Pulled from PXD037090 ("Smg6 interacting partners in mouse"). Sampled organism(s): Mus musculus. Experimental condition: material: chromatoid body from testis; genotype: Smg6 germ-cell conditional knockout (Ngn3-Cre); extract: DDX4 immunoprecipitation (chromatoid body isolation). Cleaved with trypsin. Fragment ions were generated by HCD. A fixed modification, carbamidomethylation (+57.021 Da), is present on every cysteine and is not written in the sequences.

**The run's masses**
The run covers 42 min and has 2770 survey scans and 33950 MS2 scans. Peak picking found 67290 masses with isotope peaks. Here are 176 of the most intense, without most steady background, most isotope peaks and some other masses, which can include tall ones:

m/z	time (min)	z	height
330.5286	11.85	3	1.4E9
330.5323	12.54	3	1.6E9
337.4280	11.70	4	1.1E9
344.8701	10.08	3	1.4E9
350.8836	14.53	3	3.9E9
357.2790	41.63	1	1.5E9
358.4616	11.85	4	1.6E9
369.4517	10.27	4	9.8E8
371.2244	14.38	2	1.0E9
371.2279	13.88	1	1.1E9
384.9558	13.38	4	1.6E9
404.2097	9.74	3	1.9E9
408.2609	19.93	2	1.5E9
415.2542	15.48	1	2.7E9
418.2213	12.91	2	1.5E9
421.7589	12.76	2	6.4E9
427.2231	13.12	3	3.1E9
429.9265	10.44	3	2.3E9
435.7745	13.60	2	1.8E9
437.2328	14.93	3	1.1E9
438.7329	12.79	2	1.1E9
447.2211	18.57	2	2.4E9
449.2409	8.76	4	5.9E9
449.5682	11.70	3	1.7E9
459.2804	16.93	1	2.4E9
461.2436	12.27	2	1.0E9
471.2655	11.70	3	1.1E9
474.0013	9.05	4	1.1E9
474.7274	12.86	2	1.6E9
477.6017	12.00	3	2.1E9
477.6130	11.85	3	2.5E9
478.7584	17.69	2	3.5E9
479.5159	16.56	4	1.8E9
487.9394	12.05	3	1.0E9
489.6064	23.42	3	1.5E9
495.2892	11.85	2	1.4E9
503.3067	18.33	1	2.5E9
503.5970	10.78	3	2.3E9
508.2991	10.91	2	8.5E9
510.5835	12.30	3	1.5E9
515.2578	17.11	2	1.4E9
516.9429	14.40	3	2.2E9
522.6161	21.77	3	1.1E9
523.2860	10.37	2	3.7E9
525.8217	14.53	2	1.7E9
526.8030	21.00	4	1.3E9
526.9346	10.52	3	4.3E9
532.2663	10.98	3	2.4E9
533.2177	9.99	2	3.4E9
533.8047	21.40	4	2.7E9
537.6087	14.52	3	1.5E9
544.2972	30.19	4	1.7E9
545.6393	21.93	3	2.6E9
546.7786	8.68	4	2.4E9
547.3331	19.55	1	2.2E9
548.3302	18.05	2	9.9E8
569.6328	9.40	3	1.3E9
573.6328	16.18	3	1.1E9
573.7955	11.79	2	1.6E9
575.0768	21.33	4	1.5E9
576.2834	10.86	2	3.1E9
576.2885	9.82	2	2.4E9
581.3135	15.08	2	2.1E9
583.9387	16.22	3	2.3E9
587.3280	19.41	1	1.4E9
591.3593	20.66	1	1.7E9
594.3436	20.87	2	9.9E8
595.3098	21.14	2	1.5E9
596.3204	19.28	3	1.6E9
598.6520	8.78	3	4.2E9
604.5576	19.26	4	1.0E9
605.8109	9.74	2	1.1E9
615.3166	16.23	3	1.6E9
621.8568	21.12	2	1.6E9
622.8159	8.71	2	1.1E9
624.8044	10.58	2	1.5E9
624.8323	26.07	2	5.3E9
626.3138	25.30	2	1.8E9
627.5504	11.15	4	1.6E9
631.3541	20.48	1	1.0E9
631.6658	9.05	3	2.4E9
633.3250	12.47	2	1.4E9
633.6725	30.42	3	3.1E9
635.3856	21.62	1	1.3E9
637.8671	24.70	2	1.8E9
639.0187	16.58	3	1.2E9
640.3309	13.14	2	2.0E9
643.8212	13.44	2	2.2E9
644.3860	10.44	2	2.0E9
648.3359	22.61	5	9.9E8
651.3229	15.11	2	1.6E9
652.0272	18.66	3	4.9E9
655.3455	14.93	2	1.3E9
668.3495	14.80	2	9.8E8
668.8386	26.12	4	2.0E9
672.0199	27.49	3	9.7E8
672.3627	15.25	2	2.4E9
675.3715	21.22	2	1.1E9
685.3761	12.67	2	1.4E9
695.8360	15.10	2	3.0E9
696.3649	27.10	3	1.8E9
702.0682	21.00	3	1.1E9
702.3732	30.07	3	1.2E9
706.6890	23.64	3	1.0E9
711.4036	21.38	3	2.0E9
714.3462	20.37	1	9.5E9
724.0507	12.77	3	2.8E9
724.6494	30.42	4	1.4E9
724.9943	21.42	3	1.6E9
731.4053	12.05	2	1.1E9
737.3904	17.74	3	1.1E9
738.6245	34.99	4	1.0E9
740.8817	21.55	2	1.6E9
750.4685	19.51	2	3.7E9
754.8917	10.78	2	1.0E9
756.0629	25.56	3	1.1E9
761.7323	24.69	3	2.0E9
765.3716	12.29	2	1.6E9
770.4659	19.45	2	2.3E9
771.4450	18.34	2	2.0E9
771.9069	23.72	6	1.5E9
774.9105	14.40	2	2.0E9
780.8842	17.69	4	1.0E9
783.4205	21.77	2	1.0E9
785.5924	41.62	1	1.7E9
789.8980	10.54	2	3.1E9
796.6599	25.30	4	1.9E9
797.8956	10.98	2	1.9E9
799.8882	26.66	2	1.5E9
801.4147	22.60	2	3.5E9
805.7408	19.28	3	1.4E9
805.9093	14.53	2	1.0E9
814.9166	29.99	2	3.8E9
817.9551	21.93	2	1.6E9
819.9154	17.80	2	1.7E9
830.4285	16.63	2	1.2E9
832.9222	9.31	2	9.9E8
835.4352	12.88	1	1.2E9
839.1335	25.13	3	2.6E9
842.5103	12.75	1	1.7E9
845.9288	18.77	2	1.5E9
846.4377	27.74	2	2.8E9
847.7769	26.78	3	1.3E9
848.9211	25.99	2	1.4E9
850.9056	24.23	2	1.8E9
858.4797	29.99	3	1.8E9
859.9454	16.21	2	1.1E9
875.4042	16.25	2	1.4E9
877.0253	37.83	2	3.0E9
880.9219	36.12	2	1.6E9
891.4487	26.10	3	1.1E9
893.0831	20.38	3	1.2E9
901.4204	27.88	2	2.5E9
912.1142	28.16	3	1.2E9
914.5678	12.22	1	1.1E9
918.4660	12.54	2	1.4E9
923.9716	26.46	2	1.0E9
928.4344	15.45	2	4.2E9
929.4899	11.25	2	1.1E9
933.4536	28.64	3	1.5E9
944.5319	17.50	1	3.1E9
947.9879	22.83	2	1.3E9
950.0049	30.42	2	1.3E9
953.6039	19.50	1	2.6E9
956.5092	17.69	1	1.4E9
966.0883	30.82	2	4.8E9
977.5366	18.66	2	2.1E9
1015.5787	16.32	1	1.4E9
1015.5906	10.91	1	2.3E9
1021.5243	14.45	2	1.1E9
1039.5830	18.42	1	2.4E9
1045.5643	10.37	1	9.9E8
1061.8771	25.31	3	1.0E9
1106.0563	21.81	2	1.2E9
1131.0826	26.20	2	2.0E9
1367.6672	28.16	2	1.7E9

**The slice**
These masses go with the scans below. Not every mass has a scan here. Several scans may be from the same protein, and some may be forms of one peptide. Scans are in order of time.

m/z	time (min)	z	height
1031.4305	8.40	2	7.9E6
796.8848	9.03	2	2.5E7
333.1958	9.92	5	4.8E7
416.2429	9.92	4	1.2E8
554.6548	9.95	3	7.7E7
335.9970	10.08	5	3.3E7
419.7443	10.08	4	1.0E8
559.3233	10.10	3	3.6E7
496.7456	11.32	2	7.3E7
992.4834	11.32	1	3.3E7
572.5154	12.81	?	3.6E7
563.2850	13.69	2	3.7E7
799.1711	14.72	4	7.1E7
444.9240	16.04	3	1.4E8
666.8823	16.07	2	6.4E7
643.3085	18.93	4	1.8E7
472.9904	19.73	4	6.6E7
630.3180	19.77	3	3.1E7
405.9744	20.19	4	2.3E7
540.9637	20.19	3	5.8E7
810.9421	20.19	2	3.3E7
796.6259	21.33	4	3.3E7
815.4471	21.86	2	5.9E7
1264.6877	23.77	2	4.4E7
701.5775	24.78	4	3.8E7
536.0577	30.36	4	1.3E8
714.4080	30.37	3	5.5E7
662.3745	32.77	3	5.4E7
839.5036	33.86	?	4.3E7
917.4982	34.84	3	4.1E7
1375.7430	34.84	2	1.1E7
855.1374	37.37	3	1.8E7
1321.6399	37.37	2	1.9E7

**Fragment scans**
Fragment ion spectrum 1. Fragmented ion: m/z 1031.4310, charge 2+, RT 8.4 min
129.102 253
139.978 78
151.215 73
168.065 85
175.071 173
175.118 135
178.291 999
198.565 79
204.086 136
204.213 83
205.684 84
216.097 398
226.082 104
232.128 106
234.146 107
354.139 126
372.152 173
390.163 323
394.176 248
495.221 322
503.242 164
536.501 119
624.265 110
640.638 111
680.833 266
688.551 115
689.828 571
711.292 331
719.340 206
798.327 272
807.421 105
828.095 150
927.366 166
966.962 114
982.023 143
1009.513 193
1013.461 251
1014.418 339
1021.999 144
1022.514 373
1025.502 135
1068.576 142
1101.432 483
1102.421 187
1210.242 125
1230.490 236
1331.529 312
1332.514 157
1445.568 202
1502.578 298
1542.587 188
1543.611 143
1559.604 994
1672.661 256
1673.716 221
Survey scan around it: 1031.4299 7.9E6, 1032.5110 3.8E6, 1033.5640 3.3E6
Fragment annotation:
129.102	y1-H2O+
175.071	b2+
216.097	int SQ
234.146	y2+
372.152	b4-H2O+
390.163	b4+
394.176	y3+
495.221	y4+
503.242	b5+
624.265	y5+
711.292	y6+
798.327	y7+
927.366	y8+
1014.418	y9+
1101.432	y10+
1230.490	y11+
1331.529	y12+
1445.568	y13+
1502.578	y14+
1542.587	y15-NH3+
1559.604	y15+
Peptide: SSSQLGGNTESSESSETCSK
How sure: almost certain
Alternatives: n/a
Source protein: a variant or close relative of CCR4-NOT transcription complex subunit 10 (Cnot10, Q8BH15)

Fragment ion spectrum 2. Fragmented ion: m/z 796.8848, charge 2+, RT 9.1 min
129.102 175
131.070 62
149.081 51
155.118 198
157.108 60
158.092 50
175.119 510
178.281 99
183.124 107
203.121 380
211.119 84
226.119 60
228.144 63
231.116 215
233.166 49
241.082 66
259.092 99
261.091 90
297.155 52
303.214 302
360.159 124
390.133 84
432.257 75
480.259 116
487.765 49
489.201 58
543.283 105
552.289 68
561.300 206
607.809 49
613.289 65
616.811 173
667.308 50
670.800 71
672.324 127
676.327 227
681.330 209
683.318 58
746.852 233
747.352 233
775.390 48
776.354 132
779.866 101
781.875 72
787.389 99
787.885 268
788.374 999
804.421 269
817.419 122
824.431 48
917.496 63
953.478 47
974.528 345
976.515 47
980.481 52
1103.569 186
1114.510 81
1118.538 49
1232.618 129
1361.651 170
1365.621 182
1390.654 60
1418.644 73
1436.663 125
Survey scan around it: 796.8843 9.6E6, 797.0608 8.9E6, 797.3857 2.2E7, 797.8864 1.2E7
Fragment annotation:
157.108	y1-H2O+
158.092	y1-NH3+
175.119	y1+
203.121	a2+
231.116	b2+
241.082	int EE-H2O
259.092	int EE
261.091	int ME
303.214	y2+
360.159	b3+
390.133	int MEE
432.257	y3+
487.765	y8++
489.201	b4+
543.283	y4-H2O+
552.289	y9++
561.300	y4+
607.809	y10-H2O++
616.811	y10++
672.324	y11-H2O++
676.327	y5+
681.330	y11++
746.852	y12++
747.352	y12++ M+1
804.421	y6+
974.528	y8+
1103.569	y9+
1232.618	y10+
1361.651	y11+
Peptide: VMEEEGLKDEEKR via the M+1 peak
How sure: highly likely
Alternatives: n/a
Source protein: Serine/threonine-protein kinase 38 (Stk38, Q91VJ4)

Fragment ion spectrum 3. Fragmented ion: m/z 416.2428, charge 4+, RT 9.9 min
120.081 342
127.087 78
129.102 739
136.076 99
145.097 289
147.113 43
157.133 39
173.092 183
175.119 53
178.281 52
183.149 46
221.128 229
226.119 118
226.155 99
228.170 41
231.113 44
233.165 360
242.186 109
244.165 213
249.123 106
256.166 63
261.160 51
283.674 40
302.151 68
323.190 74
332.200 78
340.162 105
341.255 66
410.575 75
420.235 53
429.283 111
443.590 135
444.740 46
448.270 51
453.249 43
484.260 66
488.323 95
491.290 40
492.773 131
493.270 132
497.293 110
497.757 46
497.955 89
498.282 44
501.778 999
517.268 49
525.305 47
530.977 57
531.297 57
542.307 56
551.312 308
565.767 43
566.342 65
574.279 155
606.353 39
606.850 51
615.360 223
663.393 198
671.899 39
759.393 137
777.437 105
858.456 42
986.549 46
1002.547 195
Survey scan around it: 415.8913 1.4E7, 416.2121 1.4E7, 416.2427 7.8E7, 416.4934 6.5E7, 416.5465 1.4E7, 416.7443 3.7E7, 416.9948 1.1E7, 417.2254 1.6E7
Fragment annotation:
120.081	imm(F)
129.102	y1-H2O+
145.097	a2+
147.113	y1+
173.092	b2+
221.128	int TF-CO
226.119	int PQ
226.155	y2-H2O+
228.170	int KV
231.113	int TF-H2O
233.165	int FI-CO
242.186	int IK
244.165	y2+
249.123	int TF
261.160	int FI
283.674	y5++
302.151	b3-H2O+
332.200	y6++
340.162	int PQN
341.255	int IKV
410.575	y11+++
420.235	int PHGK
429.283	y4+
444.740	y8-NH3++
448.270	y12+++
453.249	y8++
488.323	int FIKV
493.270	y9-NH3++
497.293	y13+++
501.778	y9++
530.977	y14+++
551.312	y10++
566.342	y5+
606.850	y11-NH3++
615.360	y11++
663.393	y6+
671.899	y12++
777.437	y7+
1002.547	y9+
Peptide: ATFIKVPQNPHGKPK
How sure: almost certain
Alternatives: n/a
Source protein: Nucleolin (Ncl, P09405)

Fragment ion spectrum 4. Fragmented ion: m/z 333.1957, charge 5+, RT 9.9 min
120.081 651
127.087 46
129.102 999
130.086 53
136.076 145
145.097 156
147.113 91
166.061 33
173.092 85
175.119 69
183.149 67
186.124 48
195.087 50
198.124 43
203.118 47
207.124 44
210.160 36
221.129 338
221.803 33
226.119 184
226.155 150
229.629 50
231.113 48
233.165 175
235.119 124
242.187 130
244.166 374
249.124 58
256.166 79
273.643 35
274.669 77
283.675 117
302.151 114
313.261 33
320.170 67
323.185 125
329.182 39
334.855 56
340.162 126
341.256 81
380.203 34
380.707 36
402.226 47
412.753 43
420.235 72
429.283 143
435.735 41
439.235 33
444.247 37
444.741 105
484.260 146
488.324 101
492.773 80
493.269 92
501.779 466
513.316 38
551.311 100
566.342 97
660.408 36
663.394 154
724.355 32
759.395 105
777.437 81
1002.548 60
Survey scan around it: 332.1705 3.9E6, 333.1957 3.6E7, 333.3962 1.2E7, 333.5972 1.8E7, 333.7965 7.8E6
Same neutral mass as scan 3, in a different charge state and at about the same time. The peaks in common include that scan's y4+, y5+, y5++, y6+, y7+, y9+, y9++ and y10++.
Fragment annotation:
120.081	imm(F)
129.102	y1-H2O+
130.086	y1-NH3+
145.097	a2+
147.113	y1+
173.092	b2+
186.124	int GK
195.087	int HG
198.124	int PQ-CO
207.124	int PH-CO
221.129	int TF-CO
221.803	y6+++
226.119	int PQ
226.155	y2-H2O+
231.113	int TF-H2O
235.119	int PH
242.187	int IK
244.166	y2+
249.124	int TF
283.675	y5++
302.151	b3-H2O+
323.185	int HGK
334.855	y9+++
340.162	int PQN
341.256	int IKV
380.707	y7-NH3++
420.235	int PHGK
429.283	y4+
444.741	y8-NH3++
488.324	int FIKV
493.269	y9-NH3++
501.779	y9++
551.311	y10++
566.342	y5+
660.408	b6+
663.394	y6+
777.437	y7+
1002.548	y9+
Peptide: ATFIKVPQNPHGKPK
How sure: almost certain
Alternatives: n/a
Source protein: Nucleolin (Ncl, P09405)

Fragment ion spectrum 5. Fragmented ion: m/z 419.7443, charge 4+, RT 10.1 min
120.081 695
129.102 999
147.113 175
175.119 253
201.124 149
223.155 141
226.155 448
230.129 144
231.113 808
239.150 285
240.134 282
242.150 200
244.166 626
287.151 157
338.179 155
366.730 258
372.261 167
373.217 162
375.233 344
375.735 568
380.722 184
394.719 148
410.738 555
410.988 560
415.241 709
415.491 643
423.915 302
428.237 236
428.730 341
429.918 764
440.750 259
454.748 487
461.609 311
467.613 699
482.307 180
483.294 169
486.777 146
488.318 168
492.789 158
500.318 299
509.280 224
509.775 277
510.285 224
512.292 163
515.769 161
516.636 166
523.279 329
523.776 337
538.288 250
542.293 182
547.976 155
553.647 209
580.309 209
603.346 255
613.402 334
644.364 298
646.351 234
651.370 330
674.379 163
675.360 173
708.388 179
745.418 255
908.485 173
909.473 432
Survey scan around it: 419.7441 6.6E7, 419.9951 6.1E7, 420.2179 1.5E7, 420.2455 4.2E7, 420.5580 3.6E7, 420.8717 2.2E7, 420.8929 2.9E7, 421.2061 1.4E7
Fragment annotation:
120.081	imm(F)
129.102	y1-H2O+
147.113	y1+
226.155	y2-H2O+
242.150	y4-NH3++
244.166	y2+
338.179	b5-NH3++
372.261	y3+
375.735	y6++
415.241	parent-H2O++++
415.491	parent-NH3++++
429.918	y10+++
454.748	b7-H2O++
467.613	y11+++
482.307	y4-H2O+
483.294	y4-NH3+
492.789	y8++
500.318	y4+
516.636	y12+++
523.279	b8-H2O++
523.776	b8-H2O++ M+1
538.288	int FRPH
580.309	b9-NH3++
613.402	y5+
674.379	b5-H2O+
675.360	b5-NH3+
708.388	b11-NH3++
908.485	b7-H2O+
909.473	b7-NH3+
Peptide: QFLFRPHHIQKPK
How sure: almost certain
Alternatives: n/a
Source protein: Ubiquitin-like modifier-activating enzyme 6 (Uba6, Q8C7R4)

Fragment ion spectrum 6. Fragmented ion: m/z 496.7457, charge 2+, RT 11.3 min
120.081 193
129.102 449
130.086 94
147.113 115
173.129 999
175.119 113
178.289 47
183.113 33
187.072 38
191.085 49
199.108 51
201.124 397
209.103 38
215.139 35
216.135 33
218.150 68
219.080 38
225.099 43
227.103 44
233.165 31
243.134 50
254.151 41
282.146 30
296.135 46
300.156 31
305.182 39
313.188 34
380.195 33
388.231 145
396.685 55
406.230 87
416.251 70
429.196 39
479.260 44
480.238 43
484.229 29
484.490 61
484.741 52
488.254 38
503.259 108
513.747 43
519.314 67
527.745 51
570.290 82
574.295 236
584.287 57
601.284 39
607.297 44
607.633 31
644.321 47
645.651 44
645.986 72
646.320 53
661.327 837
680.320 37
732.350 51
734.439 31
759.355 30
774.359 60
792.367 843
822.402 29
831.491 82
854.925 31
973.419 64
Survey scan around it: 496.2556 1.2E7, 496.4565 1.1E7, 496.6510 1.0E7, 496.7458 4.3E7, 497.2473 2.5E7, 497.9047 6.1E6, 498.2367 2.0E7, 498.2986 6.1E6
Fragment annotation:
173.129	a2+
175.119	y1+
183.113	b2-H2O+
187.072	int AD
191.085	int MS-CO
201.124	b2+
219.080	int MS
388.231	y3+
396.685	y7++
503.259	y4+
574.295	y5+
661.327	y6+
774.359	y7-H2O+
792.367	y7+
Peptide: SLMSADNVR
How sure: almost certain
Alternatives: n/a
Source protein: ATP-dependent RNA helicase DHX15 (Dhx15, O35286)

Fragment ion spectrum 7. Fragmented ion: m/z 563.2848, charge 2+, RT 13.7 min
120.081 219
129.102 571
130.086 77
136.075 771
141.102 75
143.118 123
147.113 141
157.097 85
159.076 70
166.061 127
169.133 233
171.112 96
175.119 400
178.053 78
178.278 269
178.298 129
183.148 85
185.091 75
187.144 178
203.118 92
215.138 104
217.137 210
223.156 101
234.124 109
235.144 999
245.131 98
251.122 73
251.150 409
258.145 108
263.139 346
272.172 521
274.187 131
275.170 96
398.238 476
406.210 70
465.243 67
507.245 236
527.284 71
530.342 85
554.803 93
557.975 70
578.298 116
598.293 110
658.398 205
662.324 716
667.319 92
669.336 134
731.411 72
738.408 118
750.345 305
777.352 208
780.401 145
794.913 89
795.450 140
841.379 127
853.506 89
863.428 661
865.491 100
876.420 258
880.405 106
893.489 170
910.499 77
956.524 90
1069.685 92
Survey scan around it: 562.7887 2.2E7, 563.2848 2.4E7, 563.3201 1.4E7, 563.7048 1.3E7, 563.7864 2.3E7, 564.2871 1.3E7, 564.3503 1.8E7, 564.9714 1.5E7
Fragment annotation:
129.102	y1-H2O+
130.086	y1-NH3+
136.075	imm(Y)
147.113	y1+
235.144	a2+
245.131	b2-H2O+
258.145	y2-NH3+
263.139	b2+
275.170	y2+
406.210	y3+
578.298	y5+
750.345	y7+
863.428	y8+
Peptide: YVLGDTAMQK
How sure: almost certain
Alternatives: n/a
Source protein: Ubiquitin-like modifier-activating enzyme 6 (Uba6, Q8C7R4)
Likely interfering peptide: LHVDPENFR/2 at m/z 563.79, with y1+ 175.119, b2+ 251.150, b4+ 465.243, y5+ 662.324, y6+ 777.352, y7+ 876.420

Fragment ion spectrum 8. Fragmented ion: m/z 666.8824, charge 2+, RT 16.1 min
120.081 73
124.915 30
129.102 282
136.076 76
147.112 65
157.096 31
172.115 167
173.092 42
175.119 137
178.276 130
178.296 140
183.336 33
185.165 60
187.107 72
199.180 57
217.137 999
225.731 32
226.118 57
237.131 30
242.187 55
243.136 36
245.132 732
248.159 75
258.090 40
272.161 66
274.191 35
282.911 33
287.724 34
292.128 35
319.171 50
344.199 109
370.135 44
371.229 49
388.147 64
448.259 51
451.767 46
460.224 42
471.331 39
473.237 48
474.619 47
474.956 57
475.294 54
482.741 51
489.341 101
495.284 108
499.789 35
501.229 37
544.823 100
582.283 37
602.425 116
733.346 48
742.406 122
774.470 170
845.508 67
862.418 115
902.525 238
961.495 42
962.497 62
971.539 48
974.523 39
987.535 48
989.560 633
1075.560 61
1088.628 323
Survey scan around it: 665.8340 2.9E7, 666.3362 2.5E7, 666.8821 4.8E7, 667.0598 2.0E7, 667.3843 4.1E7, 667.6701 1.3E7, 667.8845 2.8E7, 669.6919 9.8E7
Fragment annotation:
129.102	y1-H2O+
147.112	y1+
187.107	int VS
217.137	a2+
242.187	int IK
245.132	b2+
248.159	y2+
344.199	b3+
451.767	y9++
471.331	y4-H2O+
489.341	y4+
495.284	y10++
544.823	y11++
602.425	y5+
774.470	y7+
845.508	y8+
902.525	y9+
971.539	y10-H2O+
989.560	y10+
1088.628	y11+
Peptide: MLVSGAGDIKLTK
How sure: almost certain
Alternatives: n/a
Source protein: T-complex protein 1 subunit zeta (Cct6a, P80317) (or a close relative)
Likely interfering peptide: TAVVVGTVTDDVR/2 at m/z 666.36, with b2+ 173.092, y1+ 175.119, b3+ 272.161, b4+ 371.229, y8+ 862.418, y9+ 961.495

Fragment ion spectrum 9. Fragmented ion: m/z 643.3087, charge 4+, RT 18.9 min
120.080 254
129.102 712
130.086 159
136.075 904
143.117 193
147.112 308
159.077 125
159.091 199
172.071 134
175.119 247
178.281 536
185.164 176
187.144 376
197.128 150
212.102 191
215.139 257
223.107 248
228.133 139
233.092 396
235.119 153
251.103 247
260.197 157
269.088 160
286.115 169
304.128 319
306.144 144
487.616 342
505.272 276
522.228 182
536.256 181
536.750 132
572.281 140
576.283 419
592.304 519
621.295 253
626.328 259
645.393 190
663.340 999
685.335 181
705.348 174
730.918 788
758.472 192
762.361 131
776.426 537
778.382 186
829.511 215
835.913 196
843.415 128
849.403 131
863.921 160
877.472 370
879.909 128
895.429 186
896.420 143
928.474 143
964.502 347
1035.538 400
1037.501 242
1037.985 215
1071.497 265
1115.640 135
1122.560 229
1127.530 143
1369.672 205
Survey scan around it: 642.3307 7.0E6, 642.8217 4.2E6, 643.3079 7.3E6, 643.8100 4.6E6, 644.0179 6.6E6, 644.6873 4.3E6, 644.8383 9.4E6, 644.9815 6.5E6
Fragment annotation:
129.102	y1-H2O+
130.086	y1-NH3+
136.075	imm(Y)
147.112	y1+
159.091	imm(W)
172.071	b2+
228.133	int GGL
260.197	y2+
269.088	b3-NH3+
286.115	b3+
572.281	y9++
592.304	y5-NH3+
685.335	y11++
762.361	y20+++
778.382	y12++
895.429	y14++
1037.501	y18++
1369.672	y11+
Peptide: NGNPNGGGLPHWPEYDQKEGYLK
How sure: highly likely
Alternatives: n/a
Source protein: Carboxylesterase 1D (Ces1d, Q8VCT4)

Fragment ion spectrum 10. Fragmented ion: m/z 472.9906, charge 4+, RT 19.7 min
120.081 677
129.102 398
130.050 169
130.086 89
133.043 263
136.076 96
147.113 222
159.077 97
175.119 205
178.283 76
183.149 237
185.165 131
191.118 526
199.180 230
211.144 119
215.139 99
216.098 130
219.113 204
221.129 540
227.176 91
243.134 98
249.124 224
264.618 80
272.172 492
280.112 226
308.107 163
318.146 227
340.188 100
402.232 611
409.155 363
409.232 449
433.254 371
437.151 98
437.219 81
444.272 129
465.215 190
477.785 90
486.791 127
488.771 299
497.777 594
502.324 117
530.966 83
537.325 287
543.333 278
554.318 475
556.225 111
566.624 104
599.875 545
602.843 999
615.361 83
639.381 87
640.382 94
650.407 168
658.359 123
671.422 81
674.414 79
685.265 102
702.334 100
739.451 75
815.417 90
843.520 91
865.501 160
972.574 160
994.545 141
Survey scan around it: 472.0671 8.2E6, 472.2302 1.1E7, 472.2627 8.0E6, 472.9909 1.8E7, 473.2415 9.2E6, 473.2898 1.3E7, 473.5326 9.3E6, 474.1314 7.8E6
Fragment annotation:
120.081	imm(F)
133.043	imm(C(cam))
175.119	y1+
183.149	int PL-CO
211.144	int PL
215.139	int LE-CO
216.098	int SQ
221.129	a2+
243.134	int LE
249.124	b2+
272.172	y2+
280.112	int FC-CO
308.107	int FC
340.188	int EPL
402.232	y10+++
409.155	b3+
409.232	y3+
433.254	y7++
437.151	int CFE
488.771	y8-H2O++
497.777	y8++
537.325	y4+
554.318	y9++
556.225	b4+
602.843	y10++
650.407	y5+
658.359	y11-H2O++
685.265	b5+
865.501	y7+
994.545	y8+
Peptide: TFCFEPLESQIKHPR
How sure: almost certain
Alternatives: n/a
Source protein: Ubiquitin-like modifier-activating enzyme 6 (Uba6, Q8C7R4)

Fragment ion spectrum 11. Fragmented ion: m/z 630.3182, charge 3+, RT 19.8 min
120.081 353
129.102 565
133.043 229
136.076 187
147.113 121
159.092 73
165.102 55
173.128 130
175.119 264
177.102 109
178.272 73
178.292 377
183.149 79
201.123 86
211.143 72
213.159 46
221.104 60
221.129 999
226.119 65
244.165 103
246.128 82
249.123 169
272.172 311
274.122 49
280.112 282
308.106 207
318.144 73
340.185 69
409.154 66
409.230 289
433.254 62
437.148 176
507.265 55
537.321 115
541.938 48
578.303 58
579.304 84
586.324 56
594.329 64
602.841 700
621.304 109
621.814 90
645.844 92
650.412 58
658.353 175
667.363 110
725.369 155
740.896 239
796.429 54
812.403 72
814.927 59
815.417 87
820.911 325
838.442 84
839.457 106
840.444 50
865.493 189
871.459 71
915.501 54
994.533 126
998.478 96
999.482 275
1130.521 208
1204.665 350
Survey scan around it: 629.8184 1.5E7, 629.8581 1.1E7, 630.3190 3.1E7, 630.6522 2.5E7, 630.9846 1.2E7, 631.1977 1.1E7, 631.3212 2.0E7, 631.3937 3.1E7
The same neutral mass as scan 10, in a different charge state and at about the same time. The peaks in common include scan 10's y2+, y3+, y4+, y5+, y7+, y7++, y8+ and y10++.
Fragment annotation:
120.081	imm(F)
133.043	imm(C(cam))
175.119	y1+
183.149	int PL-CO
211.143	int PL
221.129	a2+
249.123	b2+
272.172	y2+
280.112	int FC-CO
308.106	int FC
340.185	int EPL
409.154	b3+
409.230	y3+
433.254	y7++
437.148	int CFE
537.321	y4+
594.329	y10-NH3++
602.841	y10++
650.412	y5+
658.353	y11-H2O++
667.363	y11++
740.896	y12++
812.403	y13-NH3++
820.911	y13++
865.493	y7+
994.533	y8+
1204.665	y10+
Peptide: TFCFEPLESQIKHPR
How sure: almost certain
Alternatives: n/a
Source protein: Ubiquitin-like modifier-activating enzyme 6 (Uba6, Q8C7R4)

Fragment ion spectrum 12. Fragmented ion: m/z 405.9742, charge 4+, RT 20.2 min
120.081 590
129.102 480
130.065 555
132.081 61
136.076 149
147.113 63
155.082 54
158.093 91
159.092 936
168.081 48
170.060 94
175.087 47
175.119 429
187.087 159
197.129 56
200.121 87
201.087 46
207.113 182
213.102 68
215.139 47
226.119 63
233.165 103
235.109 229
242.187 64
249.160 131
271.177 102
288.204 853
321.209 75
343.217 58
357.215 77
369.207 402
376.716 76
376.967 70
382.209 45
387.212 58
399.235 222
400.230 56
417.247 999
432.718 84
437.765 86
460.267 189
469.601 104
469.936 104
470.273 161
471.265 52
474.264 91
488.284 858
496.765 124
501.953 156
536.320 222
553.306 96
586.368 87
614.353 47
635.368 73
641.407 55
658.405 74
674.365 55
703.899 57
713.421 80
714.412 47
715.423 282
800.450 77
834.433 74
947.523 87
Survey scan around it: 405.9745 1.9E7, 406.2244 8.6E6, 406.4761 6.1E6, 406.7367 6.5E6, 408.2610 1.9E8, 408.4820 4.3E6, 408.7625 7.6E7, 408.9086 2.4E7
Fragment annotation:
120.081	imm(F)
158.093	y1-NH3+
159.092	imm(W)
175.119	y1+
200.121	y3-H2O++
201.087	int AE
207.113	int SF-CO
235.109	int SF
242.187	b2+
271.177	y2-NH3+
288.204	y2+
357.215	b3+
399.235	y3-H2O+
417.247	y3+
470.273	y4-H2O+
474.264	b8++
488.284	y4+
614.353	b5+
674.365	y5+
713.421	b6+
800.450	b7+
947.523	b8+
Peptide: LKDKEVSFWAELR
How sure: almost certain
Alternatives: n/a
Source protein: Carboxylesterase 1D (Ces1d, Q8VCT4)

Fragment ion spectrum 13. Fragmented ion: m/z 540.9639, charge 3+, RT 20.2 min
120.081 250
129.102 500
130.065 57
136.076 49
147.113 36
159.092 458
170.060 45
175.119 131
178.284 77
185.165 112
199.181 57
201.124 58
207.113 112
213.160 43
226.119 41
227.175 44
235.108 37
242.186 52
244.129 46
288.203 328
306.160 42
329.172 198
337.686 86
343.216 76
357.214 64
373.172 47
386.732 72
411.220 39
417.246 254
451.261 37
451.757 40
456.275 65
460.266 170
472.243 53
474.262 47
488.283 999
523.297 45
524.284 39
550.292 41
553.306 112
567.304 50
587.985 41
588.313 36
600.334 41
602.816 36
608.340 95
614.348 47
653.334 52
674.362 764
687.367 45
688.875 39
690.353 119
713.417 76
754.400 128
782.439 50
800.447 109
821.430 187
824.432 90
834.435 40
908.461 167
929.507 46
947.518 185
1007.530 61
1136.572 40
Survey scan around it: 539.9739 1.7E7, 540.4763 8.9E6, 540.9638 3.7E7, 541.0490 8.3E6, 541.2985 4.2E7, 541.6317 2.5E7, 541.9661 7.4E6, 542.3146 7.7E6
Same neutral mass as scan 12, at another charge and at about the same time. The peaks in common include that scan's b7+, b8+, b8++, y1+, y2+, y3+, y4+ and y5+.
Fragment annotation:
120.081	imm(F)
159.092	imm(W)
175.119	y1+
207.113	int SF-CO
235.108	int SF
242.186	b2+
244.129	int KD
288.203	y2+
329.172	y5-NH3++
337.686	y5++
357.214	b3+
373.172	int DKE
411.220	y6++
417.246	y3+
472.243	int DKEV
474.262	b8++
488.283	y4+
567.304	b9++
602.816	b10++
614.348	b5+
674.362	y5+
690.353	y11++
713.417	b6+
754.400	y12++
782.439	b7-H2O+
800.447	b7+
821.430	y6+
908.461	y7+
929.507	b8-H2O+
947.518	b8+
1007.530	y8+
1136.572	y9+
Peptide: LKDKEVSFWAELR
How sure: almost certain
Alternatives: n/a
Source protein: Carboxylesterase 1D (Ces1d, Q8VCT4)

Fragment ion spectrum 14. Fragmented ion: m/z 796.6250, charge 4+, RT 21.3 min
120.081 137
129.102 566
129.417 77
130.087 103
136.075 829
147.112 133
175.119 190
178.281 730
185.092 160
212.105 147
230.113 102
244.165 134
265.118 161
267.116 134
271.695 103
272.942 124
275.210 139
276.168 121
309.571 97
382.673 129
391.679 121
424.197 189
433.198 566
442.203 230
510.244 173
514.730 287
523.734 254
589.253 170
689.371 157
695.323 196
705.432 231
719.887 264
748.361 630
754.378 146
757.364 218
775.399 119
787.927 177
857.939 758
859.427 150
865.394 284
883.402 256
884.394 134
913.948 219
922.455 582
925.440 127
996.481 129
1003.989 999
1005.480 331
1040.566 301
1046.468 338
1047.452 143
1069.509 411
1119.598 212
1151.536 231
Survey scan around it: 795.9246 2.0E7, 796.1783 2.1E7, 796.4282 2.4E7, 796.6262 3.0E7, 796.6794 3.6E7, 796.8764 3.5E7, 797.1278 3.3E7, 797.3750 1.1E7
Fragment annotation:
120.081	imm(F)
129.102	y1-H2O+
130.087	y1-NH3+
136.075	imm(Y)
147.112	y1+
185.092	int PS
244.165	y2+
265.118	int TY
382.673	b8-H2O++
391.679	b8++
433.198	b9-H2O++
442.203	b9++
514.730	b10-H2O++
523.734	b10++
589.253	b11++
689.371	y6+
695.323	b7+
719.887	y12++
775.399	y13-H2O++
857.939	y14++
865.394	b9-H2O+
883.402	b9+
913.948	y15-NH3++
922.455	y15++
1003.989	y16++
1046.468	b10+
1069.509	y17++
1119.598	y10+
Peptide: SHRDAGASTYMYEFEYRPSFVSAMRPK
How sure: highly likely
Alternatives: n/a
Source protein: Carboxylesterase 1D (Ces1d, Q8VCT4)

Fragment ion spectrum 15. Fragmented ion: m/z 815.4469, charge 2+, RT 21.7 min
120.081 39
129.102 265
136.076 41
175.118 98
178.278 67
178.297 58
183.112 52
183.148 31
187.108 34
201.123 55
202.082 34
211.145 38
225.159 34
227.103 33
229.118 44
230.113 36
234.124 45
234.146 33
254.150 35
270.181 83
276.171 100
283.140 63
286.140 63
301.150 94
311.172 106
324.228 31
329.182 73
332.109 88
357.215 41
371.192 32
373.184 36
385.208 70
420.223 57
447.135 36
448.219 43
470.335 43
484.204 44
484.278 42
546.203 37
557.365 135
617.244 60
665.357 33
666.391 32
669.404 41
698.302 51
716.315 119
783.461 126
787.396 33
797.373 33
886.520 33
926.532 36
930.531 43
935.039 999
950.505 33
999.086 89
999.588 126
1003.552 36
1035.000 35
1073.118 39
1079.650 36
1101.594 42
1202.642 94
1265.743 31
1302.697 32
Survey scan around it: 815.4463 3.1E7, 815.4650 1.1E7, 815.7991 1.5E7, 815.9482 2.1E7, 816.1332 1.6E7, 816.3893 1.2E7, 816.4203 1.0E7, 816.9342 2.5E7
Fragment annotation:
120.081	imm(F)
129.102	y1-H2O+
183.112	b2-H2O+
201.123	b2+
234.146	y2+
311.172	b3-H2O+
329.182	b3+
557.365	y5+
783.461	y7+
930.531	y8+
1101.594	y10+
1202.642	y11+
Peptide: VTQVTGNFPEPLLSK
How sure: almost certain
Alternatives: n/a
Source protein: Adenosine deaminase domain-containing protein 1 (Adad1, Q5SUE7)

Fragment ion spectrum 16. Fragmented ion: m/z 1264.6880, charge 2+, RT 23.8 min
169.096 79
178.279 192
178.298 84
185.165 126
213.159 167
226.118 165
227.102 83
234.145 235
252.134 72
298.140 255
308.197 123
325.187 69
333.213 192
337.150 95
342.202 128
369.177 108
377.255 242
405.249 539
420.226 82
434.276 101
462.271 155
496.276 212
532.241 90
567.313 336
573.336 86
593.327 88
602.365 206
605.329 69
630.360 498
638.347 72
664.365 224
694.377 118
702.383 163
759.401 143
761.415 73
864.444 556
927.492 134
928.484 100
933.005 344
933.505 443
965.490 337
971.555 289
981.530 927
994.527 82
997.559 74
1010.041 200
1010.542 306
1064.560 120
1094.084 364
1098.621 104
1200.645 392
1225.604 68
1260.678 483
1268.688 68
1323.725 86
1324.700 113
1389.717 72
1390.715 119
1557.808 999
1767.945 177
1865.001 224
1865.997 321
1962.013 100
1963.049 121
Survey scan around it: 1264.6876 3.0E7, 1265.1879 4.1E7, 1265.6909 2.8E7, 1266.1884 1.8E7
Fragment annotation:
169.096	int PA
185.165	a2+
213.159	b2+
226.118	int PAG
227.102	int EP
234.145	y2+
252.134	int GPP
298.140	int EPA
308.197	int PPI
333.213	y3+
342.202	b3+
369.177	int PEAA
405.249	int PPPI
420.226	int PAGPP
496.276	y4+
532.241	int PEAAY
567.313	b6+
573.336	int PPPIPA
593.327	int PAEPVV
605.329	int PPIPAE
638.347	y6+
664.365	b7+
761.415	b8+
864.444	y8+
933.005	y18++
933.505	y18++ M+1
965.490	y9+
971.555	b10+
981.530	y19++
1010.041	y20++
1010.542	y20++ M+1
1064.560	y10+
1094.084	y22++
1260.678	y12+
1268.688	b13+
1389.717	y13+
1390.715	y13+ M+1
1557.808	y15+
1767.945	y17+
1865.001	y18+
1865.997	y18+ M+1
Peptide: VLEPAGPPPIPAEPVVTPEAAYVSK
How sure: almost certain
Alternatives: n/a
Source protein: Adenosine deaminase domain-containing protein 1 (Adad1, Q5SUE7)

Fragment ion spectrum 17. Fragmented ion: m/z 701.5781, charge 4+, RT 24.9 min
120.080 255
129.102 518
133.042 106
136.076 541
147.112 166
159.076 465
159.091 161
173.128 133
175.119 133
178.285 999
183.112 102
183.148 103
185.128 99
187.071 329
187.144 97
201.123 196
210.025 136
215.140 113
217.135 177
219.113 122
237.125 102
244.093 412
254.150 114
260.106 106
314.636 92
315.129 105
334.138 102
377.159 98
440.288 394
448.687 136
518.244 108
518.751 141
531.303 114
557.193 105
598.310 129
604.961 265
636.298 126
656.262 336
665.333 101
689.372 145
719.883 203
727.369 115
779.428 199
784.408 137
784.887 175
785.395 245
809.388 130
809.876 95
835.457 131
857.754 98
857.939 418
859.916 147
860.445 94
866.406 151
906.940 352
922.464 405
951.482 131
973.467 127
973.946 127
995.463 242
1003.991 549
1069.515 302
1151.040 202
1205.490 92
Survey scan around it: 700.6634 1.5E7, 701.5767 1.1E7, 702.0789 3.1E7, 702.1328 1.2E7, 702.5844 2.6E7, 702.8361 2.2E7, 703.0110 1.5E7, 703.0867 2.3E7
Against scan 14, the neutral mass is about 380.19 Da lighter. Shared peaks include scan 14's y1+, y6+, y12++, y14++, y15++, y16++ and y17++. Moved by the same mass: that scan's b7+ to 315.129 (b4+ here).
Fragment annotation:
120.080	imm(F)
129.102	y1-H2O+
136.076	imm(Y)
147.112	y1+
159.076	a2+
187.071	b2+
244.093	b3+
315.129	b4+
531.303	y4+
689.372	y6+
719.883	y12++
784.408	y13++
857.939	y14++
922.464	y15++
995.463	y16-NH3++
1003.991	y16++
1069.515	y17++
1151.040	y18++
Peptide: DAGASTYMYEFEYRPSFVSAMRPK
How sure: almost certain
Alternatives: n/a
Source protein: Carboxylesterase 1D (Ces1d, Q8VCT4)

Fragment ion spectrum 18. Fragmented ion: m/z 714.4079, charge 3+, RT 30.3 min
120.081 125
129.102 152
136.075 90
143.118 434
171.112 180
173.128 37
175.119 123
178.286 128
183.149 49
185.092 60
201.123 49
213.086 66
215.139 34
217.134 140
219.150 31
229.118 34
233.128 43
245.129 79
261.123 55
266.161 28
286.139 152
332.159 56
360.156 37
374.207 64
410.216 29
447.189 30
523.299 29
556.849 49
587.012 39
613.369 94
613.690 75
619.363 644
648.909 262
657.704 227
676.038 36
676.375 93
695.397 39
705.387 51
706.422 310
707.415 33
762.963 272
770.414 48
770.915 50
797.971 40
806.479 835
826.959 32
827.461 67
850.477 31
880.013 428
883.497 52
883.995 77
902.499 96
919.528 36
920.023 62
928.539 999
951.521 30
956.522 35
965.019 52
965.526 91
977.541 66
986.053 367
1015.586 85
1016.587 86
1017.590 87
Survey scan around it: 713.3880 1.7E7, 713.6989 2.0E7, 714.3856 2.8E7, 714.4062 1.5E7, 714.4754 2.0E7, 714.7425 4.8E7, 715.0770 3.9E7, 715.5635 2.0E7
Fragment annotation:
120.081	imm(F)
143.118	a2+
171.112	b2+
173.128	int SL-CO
175.119	y1+
185.092	int DP-CO
201.123	int SL
213.086	int DP
217.134	int PF-CO
229.118	int ID
245.129	int PF
286.139	b3+
332.159	int PFS
360.156	int DPF
447.189	int DPFS
556.849	y10++
619.363	y17+++
648.909	y12++
657.704	y18+++
695.397	y19+++
706.422	y13++
762.963	y14++
797.971	y15-NH3++
806.479	y15++
880.013	y16++
919.528	y17-H2O++
920.023	y17-NH3++
928.539	y17++
977.541	y18-NH3++
986.053	y18++
Peptide: GIDPFSLDALAKEGIVALRR
How sure: highly likely
Alternatives: n/a
Source protein: T-complex protein 1 subunit zeta (Cct6a, P80317)

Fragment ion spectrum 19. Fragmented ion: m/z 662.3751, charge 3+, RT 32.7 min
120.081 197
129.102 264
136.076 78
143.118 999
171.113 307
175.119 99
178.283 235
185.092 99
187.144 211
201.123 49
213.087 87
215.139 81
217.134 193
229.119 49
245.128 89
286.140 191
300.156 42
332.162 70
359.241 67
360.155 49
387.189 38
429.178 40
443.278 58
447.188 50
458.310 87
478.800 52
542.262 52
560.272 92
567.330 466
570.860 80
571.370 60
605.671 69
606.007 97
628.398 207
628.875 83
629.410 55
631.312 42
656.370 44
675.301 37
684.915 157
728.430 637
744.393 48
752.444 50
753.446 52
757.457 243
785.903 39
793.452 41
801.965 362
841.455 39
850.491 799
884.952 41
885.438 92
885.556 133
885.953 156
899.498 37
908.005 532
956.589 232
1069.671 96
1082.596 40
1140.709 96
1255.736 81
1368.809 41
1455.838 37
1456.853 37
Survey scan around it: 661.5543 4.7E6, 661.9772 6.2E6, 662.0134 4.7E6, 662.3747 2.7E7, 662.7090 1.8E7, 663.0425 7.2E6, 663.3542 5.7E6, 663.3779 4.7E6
Against scan 18, the neutral mass is about 156.10 Da lighter. The peaks in common include scan 18's b2+, b3+ and y1+. Moved by the same mass, divided by the ion's charge: that scan's y10++ to 478.800 (y9++ here), y12++ to 570.860 (y11++ here), y14++ to 684.915 (y13++ here), y15++ to 728.430 (y14++ here), y16++ to 801.965 (y15++ here).
Fragment annotation:
120.081	imm(F)
143.118	a2+
171.113	b2+
175.119	y1+
185.092	int DP-CO
201.123	int SL
213.087	int DP
217.134	int PF-CO
229.119	int ID
245.128	int PF
286.140	b3+
300.156	int LDA
332.162	int PFS
359.241	y3+
360.155	int DPF
387.189	int SLDA
443.278	y8++
447.188	int DPFS
458.310	y4+
478.800	y9++
560.272	int PFSLD
567.330	y16+++
570.860	y11++
605.671	y17+++
606.007	y17+++ M+1
631.312	int PFSLDA
656.370	parent-H2O+++
684.915	y13++
728.430	y14++
757.457	y7+
793.452	y15-NH3++
801.965	y15++
850.491	y16++
885.556	y8+
899.498	y17-NH3++
908.005	y17++
956.589	y9+
1069.671	y10+
1140.709	y11+
1255.736	y12+
1368.809	y13+
Peptide: GIDPFSLDALAKEGIVALR
How sure: almost certain
Alternatives: n/a
Source protein: T-complex protein 1 subunit zeta (Cct6a, P80317)

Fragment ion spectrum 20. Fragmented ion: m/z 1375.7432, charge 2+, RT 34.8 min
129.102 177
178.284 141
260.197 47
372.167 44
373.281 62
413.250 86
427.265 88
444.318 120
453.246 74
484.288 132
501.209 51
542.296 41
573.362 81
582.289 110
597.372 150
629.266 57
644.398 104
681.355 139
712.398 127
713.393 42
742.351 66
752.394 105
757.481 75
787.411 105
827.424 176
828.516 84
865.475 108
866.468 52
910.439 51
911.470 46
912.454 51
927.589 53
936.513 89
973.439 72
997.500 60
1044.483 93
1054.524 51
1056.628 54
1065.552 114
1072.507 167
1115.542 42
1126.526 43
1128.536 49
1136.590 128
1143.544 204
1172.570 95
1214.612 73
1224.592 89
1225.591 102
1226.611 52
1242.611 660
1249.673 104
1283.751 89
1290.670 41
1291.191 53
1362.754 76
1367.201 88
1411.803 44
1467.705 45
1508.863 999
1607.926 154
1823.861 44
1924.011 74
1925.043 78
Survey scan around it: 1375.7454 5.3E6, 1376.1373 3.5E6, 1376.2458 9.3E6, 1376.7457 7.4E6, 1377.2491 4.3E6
Fragment annotation:
129.102	y1-H2O+
260.197	y2+
373.281	y3+
413.250	b4+
427.265	int KNAI
444.318	y4+
453.246	int PGAGAV
484.288	b5+
573.362	y5+
597.372	b6+
644.398	y6+
712.398	b7+
757.481	y7+
827.424	b8+
828.516	y8+
912.454	b19++
927.589	y9+
997.500	b21++
1044.483	b10+
1056.628	y10+
1126.526	b11-NH3+
1143.544	b11+
1214.612	a12+
1224.592	b12-H2O+
1225.591	b12-NH3+
1242.611	b12+
1283.751	y13+
1411.803	y15+
1508.863	y16+
1607.926	y17+
Peptide: AVKNAIDDGCVVPGAGAVEVALAEALIK
How sure: almost certain
Alternatives: n/a
Source protein: T-complex protein 1 subunit zeta (Cct6a, P80317)

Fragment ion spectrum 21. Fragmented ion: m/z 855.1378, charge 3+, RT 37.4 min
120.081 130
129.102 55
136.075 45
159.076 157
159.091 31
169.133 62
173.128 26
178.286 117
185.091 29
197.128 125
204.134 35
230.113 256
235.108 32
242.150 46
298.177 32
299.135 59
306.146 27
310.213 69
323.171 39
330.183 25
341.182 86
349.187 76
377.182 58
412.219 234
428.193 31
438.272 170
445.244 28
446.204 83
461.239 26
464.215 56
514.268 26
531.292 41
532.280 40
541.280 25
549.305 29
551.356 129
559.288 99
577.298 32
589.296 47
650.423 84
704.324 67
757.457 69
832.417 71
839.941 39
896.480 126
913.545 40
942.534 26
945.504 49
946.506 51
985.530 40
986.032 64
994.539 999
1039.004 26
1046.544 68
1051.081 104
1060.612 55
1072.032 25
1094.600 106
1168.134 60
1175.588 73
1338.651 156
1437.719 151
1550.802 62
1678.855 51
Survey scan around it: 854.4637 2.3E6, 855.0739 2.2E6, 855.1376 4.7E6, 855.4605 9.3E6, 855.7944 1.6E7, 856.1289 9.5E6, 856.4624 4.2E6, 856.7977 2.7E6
Fragment annotation:
120.081	imm(F)
129.102	b2++
757.457	y7+
913.545	y9+
1060.612	y10+
Peptide: KKDLFQDLMADVVFGVPSVIVSR
How sure: about even
Alternatives: n/a
Source protein: Carboxylesterase 1D (Ces1d, Q8VCT4), if the peptide is right
Likely interfering peptide: TGAFSIPVIQIVYETLKDQQEGK/3 at m/z 855.46, with b2+ 159.076, y2+ 204.134, b3+ 230.113, b4+ 377.182, b5+ 464.215, b6+ 577.298, y5+ 589.296, y6+ 704.324, y7+ 832.417, y8+ 945.504, y9+ 1046.544, y10+ 1175.588, y11+ 1338.651, y12+ 1437.719, y13+ 1550.802, y14+ 1678.855

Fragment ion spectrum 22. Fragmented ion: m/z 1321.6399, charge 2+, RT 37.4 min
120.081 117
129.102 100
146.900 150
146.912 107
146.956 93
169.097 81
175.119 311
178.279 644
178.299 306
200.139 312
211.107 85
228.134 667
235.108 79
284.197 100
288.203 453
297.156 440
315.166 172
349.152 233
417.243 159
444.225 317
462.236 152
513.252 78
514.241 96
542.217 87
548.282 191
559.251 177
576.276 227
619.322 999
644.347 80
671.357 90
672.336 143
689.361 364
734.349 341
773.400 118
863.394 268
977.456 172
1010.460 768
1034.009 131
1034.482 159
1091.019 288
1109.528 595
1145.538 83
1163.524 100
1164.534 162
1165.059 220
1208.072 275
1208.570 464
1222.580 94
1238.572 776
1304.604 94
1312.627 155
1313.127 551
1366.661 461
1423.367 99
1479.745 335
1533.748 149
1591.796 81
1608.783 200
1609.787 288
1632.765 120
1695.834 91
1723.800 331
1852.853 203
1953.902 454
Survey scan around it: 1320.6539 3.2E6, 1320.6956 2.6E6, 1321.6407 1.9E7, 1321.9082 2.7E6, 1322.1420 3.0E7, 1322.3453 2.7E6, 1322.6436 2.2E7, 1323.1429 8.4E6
Fragment annotation:
120.081	imm(F)
175.119	y1+
200.139	a2+
211.107	b2-NH3+
228.134	b2+
235.108	int SF
288.203	y2+
297.156	b3-H2O+
315.166	b3+
349.152	int SFN
417.243	y3+
444.225	b4-H2O+
462.236	b4+
548.282	y4+
559.251	b5-NH3+
576.276	b5+
619.322	y5+
671.357	b6-H2O+
672.336	b6-NH3+
689.361	b6+
734.349	y6+
863.394	y7+
977.456	y16++
1010.460	y8+
1034.009	y17++
1034.482	b9+
1091.019	y18++
1109.528	y9+
1163.524	b10+
1208.072	y20++
1208.570	y20++ M+1
1238.572	y10+
1312.627	parent-H2O++
1313.127	parent-NH3++
1366.661	y11+
1479.745	y12+
1533.748	b13+
1608.783	y13+
1609.787	y13+ M+1
1723.800	y14+
1852.853	y15+
1953.902	y16+
Peptide: NLSFNITEDELKEVFEDAMEIR
How sure: almost certain
Alternatives: n/a
Source protein: Nucleolin (Ncl, P09405)

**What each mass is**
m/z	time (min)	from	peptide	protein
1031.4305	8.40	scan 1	SSSQLGGNTESSESSETCSK	a variant or close relative of Cnot10
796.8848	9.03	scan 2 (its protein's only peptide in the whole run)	VMEEEGLKDEEKR via the M+1 peak	Stk38 (rests on one peptide)
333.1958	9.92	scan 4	ATFIKVPQNPHGKPK	Ncl
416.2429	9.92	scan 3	ATFIKVPQNPHGKPK	Ncl
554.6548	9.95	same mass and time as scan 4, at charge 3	ATFIKVPQNPHGKPK	Ncl
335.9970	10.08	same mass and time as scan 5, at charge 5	QFLFRPHHIQKPK	Uba6
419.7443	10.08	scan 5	QFLFRPHHIQKPK	Uba6
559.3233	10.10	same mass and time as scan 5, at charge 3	QFLFRPHHIQKPK	Uba6
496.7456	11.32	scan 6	SLMSADNVR	Dhx15
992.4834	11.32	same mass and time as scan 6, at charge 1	SLMSADNVR	Dhx15
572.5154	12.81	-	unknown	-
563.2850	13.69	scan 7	YVLGDTAMQK	Uba6
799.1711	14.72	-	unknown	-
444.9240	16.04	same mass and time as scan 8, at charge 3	MLVSGAGDIKLTK	Cct6a (or a close relative)
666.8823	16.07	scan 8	MLVSGAGDIKLTK	Cct6a (or a close relative)
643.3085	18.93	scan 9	NGNPNGGGLPHWPEYDQKEGYLK	Ces1d
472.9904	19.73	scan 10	TFCFEPLESQIKHPR	Uba6
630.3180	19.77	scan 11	TFCFEPLESQIKHPR	Uba6
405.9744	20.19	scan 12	LKDKEVSFWAELR	Ces1d
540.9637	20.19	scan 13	LKDKEVSFWAELR	Ces1d
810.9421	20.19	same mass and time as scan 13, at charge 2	LKDKEVSFWAELR	Ces1d
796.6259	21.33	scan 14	SHRDAGASTYMYEFEYRPSFVSAMRPK	Ces1d
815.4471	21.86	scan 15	VTQVTGNFPEPLLSK	Adad1
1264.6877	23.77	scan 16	VLEPAGPPPIPAEPVVTPEAAYVSK	Adad1
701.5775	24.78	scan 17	DAGASTYMYEFEYRPSFVSAMRPK	Ces1d
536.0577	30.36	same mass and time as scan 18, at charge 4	GIDPFSLDALAKEGIVALRR	Cct6a
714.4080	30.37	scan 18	GIDPFSLDALAKEGIVALRR	Cct6a
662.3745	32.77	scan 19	GIDPFSLDALAKEGIVALR	Cct6a
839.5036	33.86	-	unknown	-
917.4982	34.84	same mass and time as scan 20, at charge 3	AVKNAIDDGCVVPGAGAVEVALAEALIK	Cct6a
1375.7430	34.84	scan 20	AVKNAIDDGCVVPGAGAVEVALAEALIK	Cct6a
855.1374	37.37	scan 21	KKDLFQDLMADVVFGVPSVIVSR (uncertain)	Ces1d, if the peptide is right
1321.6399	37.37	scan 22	NLSFNITEDELKEVFEDAMEIR	Ncl

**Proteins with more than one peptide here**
- Scans 3, 4 and 22: 2 peptides of Nucleolin (Ncl, P09405). These scans cover residues 401-422 and 510-524 of its 707 residues.
- Scans 5, 7, 10 and 11: 3 peptides of Ubiquitin-like modifier-activating enzyme 6 (Uba6, Q8C7R4). These scans cover residues 49-58, 296-310 and 509-521 of its 1053 residues.
- Scans 8, 18, 19 and 20: 4 peptides of T-complex protein 1 subunit zeta (Cct6a, P80317). These scans cover residues 46-58, 296-315 and 397-424 of its 531 residues. 1 of the peptides could also come from a close relative.
- Scans 9, 12, 13, 14 and 17: 4 peptides of Carboxylesterase 1D (Ces1d, Q8VCT4). These scans cover residues 434-460, 504-526 and 537-549 of its 565 residues. Scan 21 may belong here too.
- Scans 15 and 16: 2 peptides of Adenosine deaminase domain-containing protein 1 (Adad1, Q5SUE7). These scans cover residues 95-109 and 214-238 of its 619 residues.